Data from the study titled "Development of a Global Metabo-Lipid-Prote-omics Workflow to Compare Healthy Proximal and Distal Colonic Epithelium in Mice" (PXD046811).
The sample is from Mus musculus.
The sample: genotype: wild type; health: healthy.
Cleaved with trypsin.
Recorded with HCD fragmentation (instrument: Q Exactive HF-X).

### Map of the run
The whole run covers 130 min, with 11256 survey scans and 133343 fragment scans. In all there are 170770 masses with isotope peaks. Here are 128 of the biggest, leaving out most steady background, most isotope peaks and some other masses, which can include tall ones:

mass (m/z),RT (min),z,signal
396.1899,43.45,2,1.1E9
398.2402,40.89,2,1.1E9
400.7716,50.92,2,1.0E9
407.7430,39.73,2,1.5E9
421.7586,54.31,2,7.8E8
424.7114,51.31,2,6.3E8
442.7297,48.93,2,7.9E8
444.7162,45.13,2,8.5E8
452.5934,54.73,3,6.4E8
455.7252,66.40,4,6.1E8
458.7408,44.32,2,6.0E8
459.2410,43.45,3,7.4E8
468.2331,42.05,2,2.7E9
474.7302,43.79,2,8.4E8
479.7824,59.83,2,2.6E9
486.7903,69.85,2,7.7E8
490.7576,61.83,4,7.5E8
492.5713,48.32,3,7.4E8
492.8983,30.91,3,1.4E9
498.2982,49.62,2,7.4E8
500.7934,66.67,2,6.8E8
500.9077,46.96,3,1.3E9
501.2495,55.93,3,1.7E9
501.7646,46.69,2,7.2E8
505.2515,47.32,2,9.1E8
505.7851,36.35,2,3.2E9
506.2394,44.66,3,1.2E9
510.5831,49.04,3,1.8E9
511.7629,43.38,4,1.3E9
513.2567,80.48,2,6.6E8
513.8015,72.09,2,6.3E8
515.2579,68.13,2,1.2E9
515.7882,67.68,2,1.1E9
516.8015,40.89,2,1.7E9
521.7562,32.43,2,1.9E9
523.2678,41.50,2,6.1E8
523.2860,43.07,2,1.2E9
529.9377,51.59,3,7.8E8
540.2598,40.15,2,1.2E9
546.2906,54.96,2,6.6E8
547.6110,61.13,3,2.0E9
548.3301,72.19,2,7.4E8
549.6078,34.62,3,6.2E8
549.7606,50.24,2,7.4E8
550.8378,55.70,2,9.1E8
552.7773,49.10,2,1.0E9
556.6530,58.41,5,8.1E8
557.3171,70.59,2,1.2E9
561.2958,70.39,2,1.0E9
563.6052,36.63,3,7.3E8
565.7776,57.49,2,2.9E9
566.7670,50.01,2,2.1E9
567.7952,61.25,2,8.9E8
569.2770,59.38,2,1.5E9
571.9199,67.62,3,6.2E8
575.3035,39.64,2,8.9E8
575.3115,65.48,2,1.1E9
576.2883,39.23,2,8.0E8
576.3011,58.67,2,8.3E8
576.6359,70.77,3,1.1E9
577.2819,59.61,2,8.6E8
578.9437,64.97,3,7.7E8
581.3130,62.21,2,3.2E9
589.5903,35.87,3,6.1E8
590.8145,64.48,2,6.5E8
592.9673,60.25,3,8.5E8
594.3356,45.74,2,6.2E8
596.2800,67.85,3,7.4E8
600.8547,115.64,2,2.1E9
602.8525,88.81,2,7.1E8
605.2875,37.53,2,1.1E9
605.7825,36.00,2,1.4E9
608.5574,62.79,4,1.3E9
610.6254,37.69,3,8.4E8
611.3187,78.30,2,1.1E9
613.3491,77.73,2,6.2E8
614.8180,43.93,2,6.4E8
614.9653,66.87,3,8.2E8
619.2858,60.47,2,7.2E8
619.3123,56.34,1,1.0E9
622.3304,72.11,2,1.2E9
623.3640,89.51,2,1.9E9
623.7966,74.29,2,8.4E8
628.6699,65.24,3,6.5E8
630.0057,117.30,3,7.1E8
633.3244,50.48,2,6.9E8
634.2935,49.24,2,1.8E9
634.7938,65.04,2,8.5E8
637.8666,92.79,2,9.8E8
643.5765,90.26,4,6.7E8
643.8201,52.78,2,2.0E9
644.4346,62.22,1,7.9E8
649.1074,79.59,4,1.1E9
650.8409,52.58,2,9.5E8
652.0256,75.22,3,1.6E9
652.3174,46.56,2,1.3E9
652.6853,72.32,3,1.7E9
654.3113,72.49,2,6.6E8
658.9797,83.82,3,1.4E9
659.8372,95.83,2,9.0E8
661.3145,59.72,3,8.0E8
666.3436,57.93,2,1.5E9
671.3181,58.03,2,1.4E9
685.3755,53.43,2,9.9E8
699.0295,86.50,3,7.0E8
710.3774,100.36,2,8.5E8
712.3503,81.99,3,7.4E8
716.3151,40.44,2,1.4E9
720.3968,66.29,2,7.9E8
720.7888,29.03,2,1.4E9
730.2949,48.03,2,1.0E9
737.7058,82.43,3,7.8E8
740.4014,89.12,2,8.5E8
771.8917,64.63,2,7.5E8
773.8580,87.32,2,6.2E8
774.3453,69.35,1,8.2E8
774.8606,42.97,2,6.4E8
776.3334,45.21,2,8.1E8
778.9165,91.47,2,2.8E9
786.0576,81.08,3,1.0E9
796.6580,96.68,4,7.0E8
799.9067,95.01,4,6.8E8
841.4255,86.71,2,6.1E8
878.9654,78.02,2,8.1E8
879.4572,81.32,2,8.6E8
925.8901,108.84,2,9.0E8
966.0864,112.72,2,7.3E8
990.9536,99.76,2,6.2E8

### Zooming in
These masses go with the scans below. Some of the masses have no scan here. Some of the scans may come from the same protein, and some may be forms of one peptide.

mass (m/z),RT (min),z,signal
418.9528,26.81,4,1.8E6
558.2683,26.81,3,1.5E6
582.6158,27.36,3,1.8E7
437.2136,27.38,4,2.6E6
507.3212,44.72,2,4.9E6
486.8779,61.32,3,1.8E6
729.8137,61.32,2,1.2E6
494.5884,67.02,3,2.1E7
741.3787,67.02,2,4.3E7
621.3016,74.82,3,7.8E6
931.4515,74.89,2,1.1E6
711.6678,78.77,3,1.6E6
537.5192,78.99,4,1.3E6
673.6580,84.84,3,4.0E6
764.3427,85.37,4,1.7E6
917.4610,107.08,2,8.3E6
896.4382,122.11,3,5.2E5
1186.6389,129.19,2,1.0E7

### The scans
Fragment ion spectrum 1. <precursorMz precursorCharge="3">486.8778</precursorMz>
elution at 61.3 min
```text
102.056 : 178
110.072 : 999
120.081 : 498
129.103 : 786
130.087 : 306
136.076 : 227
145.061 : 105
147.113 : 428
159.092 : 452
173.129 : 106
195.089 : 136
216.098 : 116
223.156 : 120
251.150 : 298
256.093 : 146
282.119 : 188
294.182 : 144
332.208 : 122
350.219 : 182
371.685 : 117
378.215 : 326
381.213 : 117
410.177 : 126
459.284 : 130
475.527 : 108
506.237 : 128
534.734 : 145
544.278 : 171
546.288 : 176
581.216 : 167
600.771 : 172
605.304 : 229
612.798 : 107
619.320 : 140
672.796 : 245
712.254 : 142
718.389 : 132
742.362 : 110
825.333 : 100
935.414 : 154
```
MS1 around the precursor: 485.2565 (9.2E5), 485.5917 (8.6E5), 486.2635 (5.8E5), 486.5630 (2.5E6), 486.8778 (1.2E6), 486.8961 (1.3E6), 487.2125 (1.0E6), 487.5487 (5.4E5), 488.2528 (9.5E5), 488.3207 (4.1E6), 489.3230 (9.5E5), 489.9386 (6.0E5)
Peptide call: NEFDKLMC(cam)NC(cam)K
Probability: 0.99
Competing matches: -
Protein: Laminin subunit gamma-1 (Lamc1, P02468)
Interpreted peaks:
y_1-18	129.103
imm(F)	120.081
y_1	147.113
y_1-17	130.087
y_10^2	672.796
imm(E)	102.056
y_4	581.216
y_8^2	534.734
y_5	712.254
a_2	216.098
y_6	825.333

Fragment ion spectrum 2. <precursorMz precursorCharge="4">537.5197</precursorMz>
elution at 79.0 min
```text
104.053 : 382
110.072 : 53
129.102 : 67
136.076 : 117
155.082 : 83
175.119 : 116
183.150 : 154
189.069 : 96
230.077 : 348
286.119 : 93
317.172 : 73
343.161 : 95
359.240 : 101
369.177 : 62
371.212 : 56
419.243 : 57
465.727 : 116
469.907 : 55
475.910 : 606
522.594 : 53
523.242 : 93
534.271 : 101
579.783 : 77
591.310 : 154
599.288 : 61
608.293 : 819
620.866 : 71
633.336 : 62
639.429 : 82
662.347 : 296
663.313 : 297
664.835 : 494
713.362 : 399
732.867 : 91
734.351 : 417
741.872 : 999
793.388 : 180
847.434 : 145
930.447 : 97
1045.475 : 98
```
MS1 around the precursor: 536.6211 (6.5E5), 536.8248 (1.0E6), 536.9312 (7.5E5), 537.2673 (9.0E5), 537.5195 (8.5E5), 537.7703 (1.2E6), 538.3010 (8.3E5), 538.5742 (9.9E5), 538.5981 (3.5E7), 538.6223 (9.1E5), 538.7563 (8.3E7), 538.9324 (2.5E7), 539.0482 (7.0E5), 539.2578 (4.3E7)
Peptide call: KFFDANYDGKDYNPLLAR
Probability: 0.60
Competing matches: other (0.40)
Protein: Microtubule-associated protein RP/EB family member 3 (Mapre3, Q6PER3), if the peptide is right
Interpreted peaks:
imm(Y)	136.076
y_1	175.119
y_3	359.240

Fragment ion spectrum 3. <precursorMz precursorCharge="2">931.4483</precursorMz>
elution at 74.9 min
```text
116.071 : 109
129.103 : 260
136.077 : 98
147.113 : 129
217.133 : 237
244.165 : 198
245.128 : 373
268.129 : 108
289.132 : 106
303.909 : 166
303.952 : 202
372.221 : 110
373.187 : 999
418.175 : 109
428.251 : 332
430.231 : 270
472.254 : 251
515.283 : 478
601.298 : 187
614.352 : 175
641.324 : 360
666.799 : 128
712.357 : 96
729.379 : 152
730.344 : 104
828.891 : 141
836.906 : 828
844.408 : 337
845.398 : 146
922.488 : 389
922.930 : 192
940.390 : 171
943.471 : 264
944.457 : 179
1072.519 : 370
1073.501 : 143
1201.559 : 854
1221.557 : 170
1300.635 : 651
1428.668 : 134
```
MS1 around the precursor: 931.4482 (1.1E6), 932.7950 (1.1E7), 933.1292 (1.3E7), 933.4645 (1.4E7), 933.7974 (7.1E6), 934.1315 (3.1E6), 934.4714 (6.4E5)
Peptide call: C(cam)KEGFFGNPLAPNPADK
Probability: 0.90
Competing matches: -
Protein: Laminin subunit gamma-1 (Lamc1, P02468)
Interpreted peaks:
b_12-18	1300.635
y_9	922.488
y_6	641.324
y_4	430.231
y_1-18	129.103
p-17^2	922.930
b_8	940.390
b_11	1221.557
y_1	147.113
b_3	418.175
b_2	289.132
y_7	712.357

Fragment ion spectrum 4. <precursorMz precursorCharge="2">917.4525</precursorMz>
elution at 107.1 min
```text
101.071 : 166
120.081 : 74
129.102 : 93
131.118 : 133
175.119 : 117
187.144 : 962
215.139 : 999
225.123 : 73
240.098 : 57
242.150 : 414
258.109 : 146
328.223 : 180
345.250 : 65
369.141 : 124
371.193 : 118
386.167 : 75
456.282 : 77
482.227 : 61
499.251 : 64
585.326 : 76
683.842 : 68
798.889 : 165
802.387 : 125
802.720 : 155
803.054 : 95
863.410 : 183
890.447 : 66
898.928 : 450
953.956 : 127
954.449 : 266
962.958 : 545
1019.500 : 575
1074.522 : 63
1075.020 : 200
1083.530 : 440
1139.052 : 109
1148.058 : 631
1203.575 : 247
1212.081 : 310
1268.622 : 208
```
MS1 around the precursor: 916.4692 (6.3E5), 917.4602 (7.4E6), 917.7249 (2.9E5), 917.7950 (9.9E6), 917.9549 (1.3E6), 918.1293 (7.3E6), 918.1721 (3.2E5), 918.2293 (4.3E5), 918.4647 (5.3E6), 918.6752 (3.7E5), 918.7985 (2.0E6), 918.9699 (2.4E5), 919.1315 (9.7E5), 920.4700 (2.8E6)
Peptide call: GKFQDNFEFIQWFK
Probability: 0.60
Competing matches: other (0.40)
Protein: Microtubule-associated protein RP/EB family member 3 (Mapre3, Q6PER3), if the peptide is right
Interpreted peaks:
imm(Q)	101.071
y_1-18	129.102
imm(F)	120.081
y_7^2	499.251

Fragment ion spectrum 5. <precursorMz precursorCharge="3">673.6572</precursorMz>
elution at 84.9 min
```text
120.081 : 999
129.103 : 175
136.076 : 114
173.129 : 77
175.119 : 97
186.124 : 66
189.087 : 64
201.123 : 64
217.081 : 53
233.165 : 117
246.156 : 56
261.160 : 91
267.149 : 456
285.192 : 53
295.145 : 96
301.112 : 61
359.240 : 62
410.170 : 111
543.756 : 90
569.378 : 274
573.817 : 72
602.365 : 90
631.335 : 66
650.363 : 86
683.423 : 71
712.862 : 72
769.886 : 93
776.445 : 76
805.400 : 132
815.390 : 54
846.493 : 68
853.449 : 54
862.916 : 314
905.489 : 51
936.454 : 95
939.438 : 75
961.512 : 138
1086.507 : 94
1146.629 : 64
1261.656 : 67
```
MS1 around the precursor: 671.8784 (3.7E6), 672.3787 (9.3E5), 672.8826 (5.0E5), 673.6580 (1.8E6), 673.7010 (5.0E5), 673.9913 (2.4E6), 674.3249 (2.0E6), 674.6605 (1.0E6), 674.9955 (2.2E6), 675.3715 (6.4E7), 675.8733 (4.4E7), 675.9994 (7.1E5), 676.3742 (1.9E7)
Peptide call: FFDANYDGKDYNPLLAR
Probability: 0.99
Competing matches: -
Protein: Microtubule-associated protein RP/EB family member 3 (Mapre3, Q6PER3)
Interpreted peaks:
imm(F)	120.081
a_2	267.149
y_15^2	862.916
y_5	569.378
y_8	961.512
y_14^2	805.400
imm(Y)	136.076
b_3	410.170
y_1	175.119
b_2	295.145
y_16^2	936.454
y_13^2	769.886
y_12^2	712.862
y_10^2	573.817
y_6	683.423
y_7	846.493
y_11	1261.656
y_11^2	631.335
int(GK)	186.124
y_10	1146.629
y_3	359.240
int(DAN)	301.112
y_2	246.156
y_5^2	285.192

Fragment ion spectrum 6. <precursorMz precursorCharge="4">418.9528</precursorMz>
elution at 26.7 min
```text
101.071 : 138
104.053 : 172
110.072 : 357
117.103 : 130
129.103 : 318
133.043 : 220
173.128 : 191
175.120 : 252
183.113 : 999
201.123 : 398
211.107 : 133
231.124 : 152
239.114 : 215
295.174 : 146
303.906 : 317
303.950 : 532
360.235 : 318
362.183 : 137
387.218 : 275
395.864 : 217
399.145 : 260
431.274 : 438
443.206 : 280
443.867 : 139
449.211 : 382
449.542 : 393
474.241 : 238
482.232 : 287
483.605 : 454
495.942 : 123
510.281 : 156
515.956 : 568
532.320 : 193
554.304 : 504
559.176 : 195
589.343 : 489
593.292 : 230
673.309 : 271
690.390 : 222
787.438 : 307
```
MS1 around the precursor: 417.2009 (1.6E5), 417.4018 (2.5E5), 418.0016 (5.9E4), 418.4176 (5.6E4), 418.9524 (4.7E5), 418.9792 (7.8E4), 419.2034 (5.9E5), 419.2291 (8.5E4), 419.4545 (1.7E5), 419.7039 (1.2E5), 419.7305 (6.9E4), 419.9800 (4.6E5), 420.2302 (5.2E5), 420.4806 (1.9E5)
Peptide call: EVVC(cam)THC(cam)PTGTAGKR
Probability: 0.99
Competing matches: -
Protein: Laminin subunit gamma-1 (Lamc1, P02468)
Interpreted peaks:
y_6	589.343
y_4	431.274
a_2	201.123
y_12^3 13C	449.542
y_12^3	449.211
imm(H)	110.072
y_3	360.235
y_8	787.438
y_13^3	482.232
y_12^2	673.309
int(C(cam)TH)	399.145
y_1	175.120
y_9^2	474.241
y_11^2	593.292
y_7	690.390
imm(C(cam))	133.043
y_11^3	395.864
int(TH)	239.114
int(C(cam)THC(cam))	559.176
y_5	532.320
y_6^2	295.174
y_10^3	362.183
b_2-18	211.107

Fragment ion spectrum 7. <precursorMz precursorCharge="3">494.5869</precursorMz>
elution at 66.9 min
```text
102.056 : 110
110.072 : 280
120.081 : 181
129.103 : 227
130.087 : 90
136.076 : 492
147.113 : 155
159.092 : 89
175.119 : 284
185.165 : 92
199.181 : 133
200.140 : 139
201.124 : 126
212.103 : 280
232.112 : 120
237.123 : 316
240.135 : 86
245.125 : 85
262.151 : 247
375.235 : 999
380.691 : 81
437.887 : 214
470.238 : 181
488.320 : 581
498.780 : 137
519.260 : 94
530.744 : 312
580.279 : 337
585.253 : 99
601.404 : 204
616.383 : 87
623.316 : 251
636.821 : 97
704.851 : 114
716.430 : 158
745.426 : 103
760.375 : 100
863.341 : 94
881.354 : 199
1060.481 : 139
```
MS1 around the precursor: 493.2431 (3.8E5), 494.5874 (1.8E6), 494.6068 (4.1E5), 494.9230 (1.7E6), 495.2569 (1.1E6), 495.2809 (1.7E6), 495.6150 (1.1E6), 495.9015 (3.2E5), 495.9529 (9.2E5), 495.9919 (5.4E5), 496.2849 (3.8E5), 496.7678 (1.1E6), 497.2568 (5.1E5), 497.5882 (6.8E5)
Peptide call: EKEESYDLILSR
Probability: 0.99
Competing matches: -
Protein: Glutathione S-transferase A4 (Gsta4, P24472)
Interpreted peaks:
y_3	375.235
y_4	488.320
imm(Y)	136.076
y_1	175.119
y_2	262.151
y_5	601.404
b_7	881.354
y_6	716.430
int(LS)	201.124
a_1	102.056
b_5-18	585.253
b_7-18	863.341
b_2-18	240.135
y_2-17	245.125

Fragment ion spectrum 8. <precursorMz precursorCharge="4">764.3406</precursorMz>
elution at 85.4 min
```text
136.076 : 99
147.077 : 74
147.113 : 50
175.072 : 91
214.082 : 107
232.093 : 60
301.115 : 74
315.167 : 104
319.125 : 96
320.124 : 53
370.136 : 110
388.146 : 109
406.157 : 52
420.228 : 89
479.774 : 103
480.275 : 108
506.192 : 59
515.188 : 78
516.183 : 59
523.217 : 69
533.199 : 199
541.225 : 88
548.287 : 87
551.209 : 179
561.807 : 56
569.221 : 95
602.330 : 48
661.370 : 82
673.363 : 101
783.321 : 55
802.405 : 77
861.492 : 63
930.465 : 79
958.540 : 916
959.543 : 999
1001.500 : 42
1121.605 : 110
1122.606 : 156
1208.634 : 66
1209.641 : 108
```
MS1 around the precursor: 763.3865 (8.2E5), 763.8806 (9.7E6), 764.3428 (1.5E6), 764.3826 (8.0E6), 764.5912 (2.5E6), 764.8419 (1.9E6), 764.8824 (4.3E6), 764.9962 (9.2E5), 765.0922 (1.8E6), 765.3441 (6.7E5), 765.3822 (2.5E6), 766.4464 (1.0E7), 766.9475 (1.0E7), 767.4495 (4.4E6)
Peptide call: KKQDDADQDMMMAGMASQAAQEAELNAR
Probability: 0.60
Competing matches: other (0.40)
Protein: a variant or close relative of Laminin subunit gamma-1 (Lamc1, P02468), if the peptide is right
Interpreted peaks:
y_6	673.363
y_8	930.465
y_7	802.405
b_14^2	783.321
y_5	602.330
y_9	1001.500
Probable second peptide in the scan: SSGSSYPSLLQC(cam)LK [z=2] - y_1 147.113, b_2 175.072, b_3 232.093, b_4 319.125, b_5 406.157, y_3 420.228, y_4 548.287, b_6 569.221, y_5 661.370, y_7 861.492, y_8 958.540, y_9 1121.605, y_10 1208.634

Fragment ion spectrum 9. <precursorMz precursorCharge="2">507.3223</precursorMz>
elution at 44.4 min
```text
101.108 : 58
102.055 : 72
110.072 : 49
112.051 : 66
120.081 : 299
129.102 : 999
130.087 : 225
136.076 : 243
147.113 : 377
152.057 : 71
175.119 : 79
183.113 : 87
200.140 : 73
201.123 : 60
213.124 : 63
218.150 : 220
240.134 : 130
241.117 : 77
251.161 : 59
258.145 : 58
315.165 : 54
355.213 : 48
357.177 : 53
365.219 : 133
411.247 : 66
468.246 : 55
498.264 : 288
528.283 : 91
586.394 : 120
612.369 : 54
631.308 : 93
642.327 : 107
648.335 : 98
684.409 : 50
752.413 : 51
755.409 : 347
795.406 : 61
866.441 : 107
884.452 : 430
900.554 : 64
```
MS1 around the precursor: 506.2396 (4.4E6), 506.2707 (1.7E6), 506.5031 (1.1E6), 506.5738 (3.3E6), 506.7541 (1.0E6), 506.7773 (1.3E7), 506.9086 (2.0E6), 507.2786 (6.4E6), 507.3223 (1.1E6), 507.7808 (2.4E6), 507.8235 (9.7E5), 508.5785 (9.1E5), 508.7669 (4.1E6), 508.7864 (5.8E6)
Peptide call: ISNIPTIKK
Probability: 0.99
Competing matches: -
Protein: Glutathione S-transferase A4 (Gsta4, P24472)
Interpreted peaks:
y_1-18	129.102
y_1	147.113
y_1-17	130.087
y_5	586.394
b_2-18	183.113
y_8	900.554
b_2	201.123
imm(K)	101.108
b_3	315.165
Probable second peptide in the scan: KELNYFAK [z=2] - y_2 218.150, b_2 258.145, y_3 365.219, y_4 528.283, y_5 642.327, b_5 648.335, y_6 755.409, b_6 795.406, b_7 866.441, y_7 884.452

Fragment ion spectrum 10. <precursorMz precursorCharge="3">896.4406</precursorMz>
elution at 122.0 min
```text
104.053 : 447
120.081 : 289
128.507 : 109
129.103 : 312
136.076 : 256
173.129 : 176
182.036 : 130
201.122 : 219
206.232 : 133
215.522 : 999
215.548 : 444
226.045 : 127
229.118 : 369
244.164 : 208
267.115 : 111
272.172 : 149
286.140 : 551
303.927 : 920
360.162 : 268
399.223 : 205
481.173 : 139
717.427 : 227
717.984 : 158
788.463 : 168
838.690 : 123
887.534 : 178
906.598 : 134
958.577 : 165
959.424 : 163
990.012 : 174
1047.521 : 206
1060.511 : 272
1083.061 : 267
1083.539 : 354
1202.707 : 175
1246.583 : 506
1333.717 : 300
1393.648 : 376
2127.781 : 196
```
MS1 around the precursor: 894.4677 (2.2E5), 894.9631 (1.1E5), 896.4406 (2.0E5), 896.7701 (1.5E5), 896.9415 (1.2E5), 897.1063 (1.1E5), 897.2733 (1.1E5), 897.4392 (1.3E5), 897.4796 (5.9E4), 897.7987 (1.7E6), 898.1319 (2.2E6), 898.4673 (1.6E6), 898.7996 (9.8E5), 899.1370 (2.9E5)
Peptide call: IDMYADGTQDLMMMIAVAPFKTPK
Probability: 0.99
Competing matches: -
Protein: Glutathione S-transferase A4 (Gsta4, P24472)
Interpreted peaks:
imm(M)	104.053
b_2	229.118
y_1-18	129.103
y_12	1333.717
imm(F)	120.081
b_3	360.162
y_20^2	1083.061
imm(Y)	136.076
y_6	717.427
a_2	201.122
y_2	244.164
y_19^2	1047.521
y_8	887.534
y_11	1202.707
y_18^2	990.012
y_7	788.463
y_9	958.577
int(DMYA)	481.173

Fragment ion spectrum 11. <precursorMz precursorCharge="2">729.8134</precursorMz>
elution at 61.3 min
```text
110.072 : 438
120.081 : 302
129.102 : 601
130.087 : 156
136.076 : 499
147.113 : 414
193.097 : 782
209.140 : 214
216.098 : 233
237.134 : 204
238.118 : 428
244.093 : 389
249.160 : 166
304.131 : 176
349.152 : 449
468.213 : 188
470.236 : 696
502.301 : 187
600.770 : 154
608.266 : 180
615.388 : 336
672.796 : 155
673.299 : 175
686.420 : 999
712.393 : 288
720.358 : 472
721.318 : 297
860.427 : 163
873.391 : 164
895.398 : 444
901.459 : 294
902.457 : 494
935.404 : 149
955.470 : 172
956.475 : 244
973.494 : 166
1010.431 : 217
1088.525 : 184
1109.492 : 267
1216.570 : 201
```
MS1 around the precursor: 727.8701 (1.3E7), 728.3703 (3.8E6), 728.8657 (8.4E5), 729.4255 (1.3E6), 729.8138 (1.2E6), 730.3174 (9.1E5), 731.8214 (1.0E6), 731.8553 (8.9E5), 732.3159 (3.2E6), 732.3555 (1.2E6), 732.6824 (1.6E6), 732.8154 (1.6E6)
Peptide call: NEFDKLMC(cam)NC(cam)K
Probability: 0.90
Competing matches: -
Protein: Laminin subunit gamma-1 (Lamc1, P02468)
Interpreted peaks:
y_1-18	129.102
y_1	147.113
b_2	244.093
imm(F)	120.081
a_2	216.098
y_9^2	608.266
y_10^2 13C	673.299
y_1-17	130.087
y_10^2	672.796

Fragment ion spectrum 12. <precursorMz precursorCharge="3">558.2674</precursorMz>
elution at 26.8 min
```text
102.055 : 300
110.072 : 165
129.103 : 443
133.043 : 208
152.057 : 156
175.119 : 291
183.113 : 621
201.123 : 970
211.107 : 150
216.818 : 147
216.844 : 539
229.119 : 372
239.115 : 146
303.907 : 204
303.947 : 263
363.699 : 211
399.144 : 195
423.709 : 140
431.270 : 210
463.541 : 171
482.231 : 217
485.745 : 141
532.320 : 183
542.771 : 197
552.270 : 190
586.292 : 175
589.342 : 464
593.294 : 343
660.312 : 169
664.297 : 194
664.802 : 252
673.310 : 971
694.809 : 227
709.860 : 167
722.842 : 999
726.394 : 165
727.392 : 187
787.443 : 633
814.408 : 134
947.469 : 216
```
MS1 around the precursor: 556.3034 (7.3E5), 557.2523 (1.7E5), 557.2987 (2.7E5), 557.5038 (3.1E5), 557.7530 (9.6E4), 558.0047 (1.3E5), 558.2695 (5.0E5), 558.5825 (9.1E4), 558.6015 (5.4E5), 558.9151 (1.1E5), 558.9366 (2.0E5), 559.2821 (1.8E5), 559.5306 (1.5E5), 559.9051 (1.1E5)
The same neutral mass as scan 6, in a different charge state and at about the same time. Shared peaks include scan 6's y_1, y_4, y_5, y_6, y_8, y_11^2, y_12^2 and y_13^3.
Peptide call: EVVC(cam)THC(cam)PTGTAGKR
Probability: 0.99
Competing matches: -
Protein: Laminin subunit gamma-1 (Lamc1, P02468)
Interpreted peaks:
y_13^2	722.842
y_12^2	673.310
a_2	201.123
y_8	787.443
y_6	589.342
b_2	229.119
y_11^2	593.294
a_1	102.055
y_1	175.119
y_12-17^2	664.802
y_13^3	482.231
y_9	947.469
y_4	431.270
imm(C(cam))	133.043
y_10^2	542.771
int(C(cam)TH)	399.144
p-18^3	552.270
y_5	532.320
imm(H)	110.072
b_2-18	211.107
int(TH)	239.115

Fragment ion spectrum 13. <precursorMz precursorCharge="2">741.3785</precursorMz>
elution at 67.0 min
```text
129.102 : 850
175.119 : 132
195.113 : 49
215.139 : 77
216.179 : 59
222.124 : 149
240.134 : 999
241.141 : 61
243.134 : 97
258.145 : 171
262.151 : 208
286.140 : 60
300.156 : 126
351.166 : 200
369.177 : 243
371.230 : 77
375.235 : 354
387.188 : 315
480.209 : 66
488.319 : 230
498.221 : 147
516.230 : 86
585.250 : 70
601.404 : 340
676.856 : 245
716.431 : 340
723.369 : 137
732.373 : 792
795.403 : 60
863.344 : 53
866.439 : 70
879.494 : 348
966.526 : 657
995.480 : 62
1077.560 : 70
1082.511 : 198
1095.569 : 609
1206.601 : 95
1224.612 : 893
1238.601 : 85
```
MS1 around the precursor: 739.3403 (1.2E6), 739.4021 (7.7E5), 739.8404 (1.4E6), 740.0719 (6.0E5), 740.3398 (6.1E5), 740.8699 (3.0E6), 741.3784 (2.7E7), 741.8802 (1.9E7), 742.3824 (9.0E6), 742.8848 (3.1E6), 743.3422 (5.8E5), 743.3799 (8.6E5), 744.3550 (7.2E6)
Same neutral mass as scan 7, at another charge and at about the same time. The peaks in common include that scan's y_1, y_2, y_3, y_4, y_5 and y_6.
Peptide call: EKEESYDLILSR
Probability: 0.99
Competing matches: -
Protein: Glutathione S-transferase A4 (Gsta4, P24472)
Interpreted peaks:
b_2-18	240.134
y_10	1224.612
p-18^2	732.373
y_8	966.526
y_9	1095.569
y_3	375.235
y_7	879.494
y_5	601.404
y_6	716.431
b_3	387.188
y_11^2	676.856
b_3-18	369.177
y_4	488.319
y_2	262.151
b_2	258.145
b_4-18	498.221
y_1	175.119
y_10-18	1206.601
b_4	516.230
y_9-18	1077.560
b_5-18	585.250
b_7-18	863.344
Probable second peptide in the scan: LEGVSEAEVAYASR [z=2] - b_2 243.134, b_3 300.156, y_7 795.403, y_8 866.439, y_9 995.480, y_10 1082.511, y_12 1238.601

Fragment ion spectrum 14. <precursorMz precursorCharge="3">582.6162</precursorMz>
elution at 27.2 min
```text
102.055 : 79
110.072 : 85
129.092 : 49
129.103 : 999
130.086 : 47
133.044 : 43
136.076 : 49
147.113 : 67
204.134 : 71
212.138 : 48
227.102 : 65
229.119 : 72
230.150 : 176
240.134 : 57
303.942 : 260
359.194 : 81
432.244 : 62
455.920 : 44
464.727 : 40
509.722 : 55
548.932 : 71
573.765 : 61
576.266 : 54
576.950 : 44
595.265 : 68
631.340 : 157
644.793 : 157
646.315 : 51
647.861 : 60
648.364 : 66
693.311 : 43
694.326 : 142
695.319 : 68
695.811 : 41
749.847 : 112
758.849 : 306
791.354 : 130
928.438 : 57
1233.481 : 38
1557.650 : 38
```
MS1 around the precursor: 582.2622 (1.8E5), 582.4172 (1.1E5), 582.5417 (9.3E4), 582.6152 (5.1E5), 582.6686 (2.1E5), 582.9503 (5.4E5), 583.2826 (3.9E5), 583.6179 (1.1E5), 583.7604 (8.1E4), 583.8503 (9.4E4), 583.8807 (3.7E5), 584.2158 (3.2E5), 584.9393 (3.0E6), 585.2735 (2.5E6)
Peptide call: TKEVVC(cam)THC(cam)PTGTAGK
Probability: 0.99
Competing matches: -
Protein: Laminin subunit gamma-1 (Lamc1, P02468)
Interpreted peaks:
y_1-18	129.103
y_14^2	758.849
b_2	230.150
y_7	631.340
y_12^2	644.793
y_13^2	694.326
b_15-18^2	791.354
y_14-18^2	749.847
imm(H)	110.072
b_3	359.194
imm(E)	102.055
int(EV)	229.119
y_2	204.134
y_15^3	548.932
y_11^2	595.265
y_1	147.113
y_9	928.438
b_2-18	212.138
y_1-17	130.086
imm(C(cam))	133.044

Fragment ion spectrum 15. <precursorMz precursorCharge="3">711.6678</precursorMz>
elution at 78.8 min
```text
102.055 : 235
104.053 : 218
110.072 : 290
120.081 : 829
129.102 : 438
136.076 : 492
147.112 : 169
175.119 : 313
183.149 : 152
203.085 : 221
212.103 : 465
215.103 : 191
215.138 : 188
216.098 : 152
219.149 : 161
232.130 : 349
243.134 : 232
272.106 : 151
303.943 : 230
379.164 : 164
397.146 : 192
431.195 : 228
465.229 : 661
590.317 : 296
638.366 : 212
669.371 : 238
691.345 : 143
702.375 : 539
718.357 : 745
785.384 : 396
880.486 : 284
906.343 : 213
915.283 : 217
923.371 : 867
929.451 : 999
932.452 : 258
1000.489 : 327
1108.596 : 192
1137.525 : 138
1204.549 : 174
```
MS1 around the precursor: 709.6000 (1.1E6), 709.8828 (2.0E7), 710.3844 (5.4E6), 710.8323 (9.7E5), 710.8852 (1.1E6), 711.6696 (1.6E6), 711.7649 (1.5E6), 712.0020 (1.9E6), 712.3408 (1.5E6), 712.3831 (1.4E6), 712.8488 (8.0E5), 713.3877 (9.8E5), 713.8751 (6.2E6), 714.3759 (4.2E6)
Peptide call: C(pyrocam)KEGFFGNPLAPNPADKC(cam)K
Probability: 0.40
Competing matches: other (0.60)
Protein: Laminin subunit gamma-1 (Lamc1, P02468), if the peptide is right
Interpreted peaks:
y_8	929.451
b_8	923.371
imm(F)	120.081
y_6	718.357
y_8^2	465.229
int(NP)	212.103
y_1-18	129.102
y_9	1000.489
imm(E)	102.055
b_8-17	906.343
b_11	1204.549
y_1	147.112
b_2	272.106
y_13^2	691.345

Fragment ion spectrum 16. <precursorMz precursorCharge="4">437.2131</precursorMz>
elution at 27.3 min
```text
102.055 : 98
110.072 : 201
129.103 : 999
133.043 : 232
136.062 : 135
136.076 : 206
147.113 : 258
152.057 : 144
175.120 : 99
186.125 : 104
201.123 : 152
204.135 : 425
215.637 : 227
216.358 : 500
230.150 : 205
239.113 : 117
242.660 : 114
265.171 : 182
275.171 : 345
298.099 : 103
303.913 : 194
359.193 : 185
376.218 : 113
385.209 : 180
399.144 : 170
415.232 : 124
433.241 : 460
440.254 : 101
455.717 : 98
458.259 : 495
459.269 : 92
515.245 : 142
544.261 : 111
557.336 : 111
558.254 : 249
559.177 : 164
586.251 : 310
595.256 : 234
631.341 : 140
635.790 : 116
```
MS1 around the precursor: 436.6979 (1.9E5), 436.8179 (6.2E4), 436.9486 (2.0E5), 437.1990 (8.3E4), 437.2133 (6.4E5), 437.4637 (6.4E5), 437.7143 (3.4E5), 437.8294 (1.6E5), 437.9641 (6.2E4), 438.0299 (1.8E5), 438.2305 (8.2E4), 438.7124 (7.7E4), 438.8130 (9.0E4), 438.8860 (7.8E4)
Same neutral mass as scan 14, at another charge and at about the same time. Shared peaks include scan 14's b_2, b_3, y_1, y_2, y_7 and y_11^2.
Peptide call: TKEVVC(cam)THC(cam)PTGTAGK
Probability: 0.99
Competing matches: -
Protein: Laminin subunit gamma-1 (Lamc1, P02468)
Interpreted peaks:
y_1-18	129.103
b_4	458.259
y_5	433.241
y_2	204.135
y_3	275.171
y_11-18^2	586.251
y_1	147.113
b_9^2	558.254
y_11^2	595.256
imm(C(cam))	133.043
b_2	230.150
imm(H)	110.072
b_3	359.193
int(C(cam)TH)	399.144
int(C(cam)THC(cam))	559.177
y_10^2	515.245
y_7	631.341
y_5-18	415.232
int(TH)	239.113
y_12-18^2	635.790
y_4	376.218
b_5	557.336
y_2-18	186.125
int(HC(cam))	298.099
b_4-18	440.254
y_9-18^2	455.717
imm(E)	102.055

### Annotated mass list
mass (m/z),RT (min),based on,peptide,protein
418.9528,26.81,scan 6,EVVC(cam)THC(cam)PTGTAGKR,Lamc1
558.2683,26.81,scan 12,EVVC(cam)THC(cam)PTGTAGKR,Lamc1
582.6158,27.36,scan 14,TKEVVC(cam)THC(cam)PTGTAGK,Lamc1
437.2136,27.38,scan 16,TKEVVC(cam)THC(cam)PTGTAGK,Lamc1
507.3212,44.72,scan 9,ISNIPTIKK,Gsta4
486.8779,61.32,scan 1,NEFDKLMC(cam)NC(cam)K,Lamc1
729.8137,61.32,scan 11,NEFDKLMC(cam)NC(cam)K,Lamc1
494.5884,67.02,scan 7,EKEESYDLILSR,Gsta4
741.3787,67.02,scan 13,EKEESYDLILSR,Gsta4
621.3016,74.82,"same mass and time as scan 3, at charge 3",C(cam)KEGFFGNPLAPNPADK,Lamc1
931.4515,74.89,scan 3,C(cam)KEGFFGNPLAPNPADK,Lamc1
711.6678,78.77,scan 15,C(pyrocam)KEGFFGNPLAPNPADKC(cam)K (only a guess),"Lamc1, if the peptide is right"
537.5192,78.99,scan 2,KFFDANYDGKDYNPLLAR (uncertain),"Mapre3, if the peptide is right"
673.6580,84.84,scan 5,FFDANYDGKDYNPLLAR,Mapre3
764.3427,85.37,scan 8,KKQDDADQDMMMAGMASQAAQEAELNAR (uncertain),"a variant or close relative of Lamc1, if the peptide is right"
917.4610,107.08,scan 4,GKFQDNFEFIQWFK (uncertain),"Mapre3, if the peptide is right"
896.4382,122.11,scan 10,IDMYADGTQDLMMMIAVAPFKTPK,Gsta4
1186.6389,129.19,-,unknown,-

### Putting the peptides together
- Scans 1, 3, 6, 11, 12, 14 and 16: 4 peptides of Laminin subunit gamma-1 (Lamc1, P02468). These scans cover residues 296-306, 785-801 and 862-878 of its 1607 residues. Scans 8 and 15 may belong here too.
- Scans 7, 9, 10 and 13: 3 peptides of Glutathione S-transferase A4 (Gsta4, P24472). These scans cover residues 92-127 and 188-196 of its 222 residues.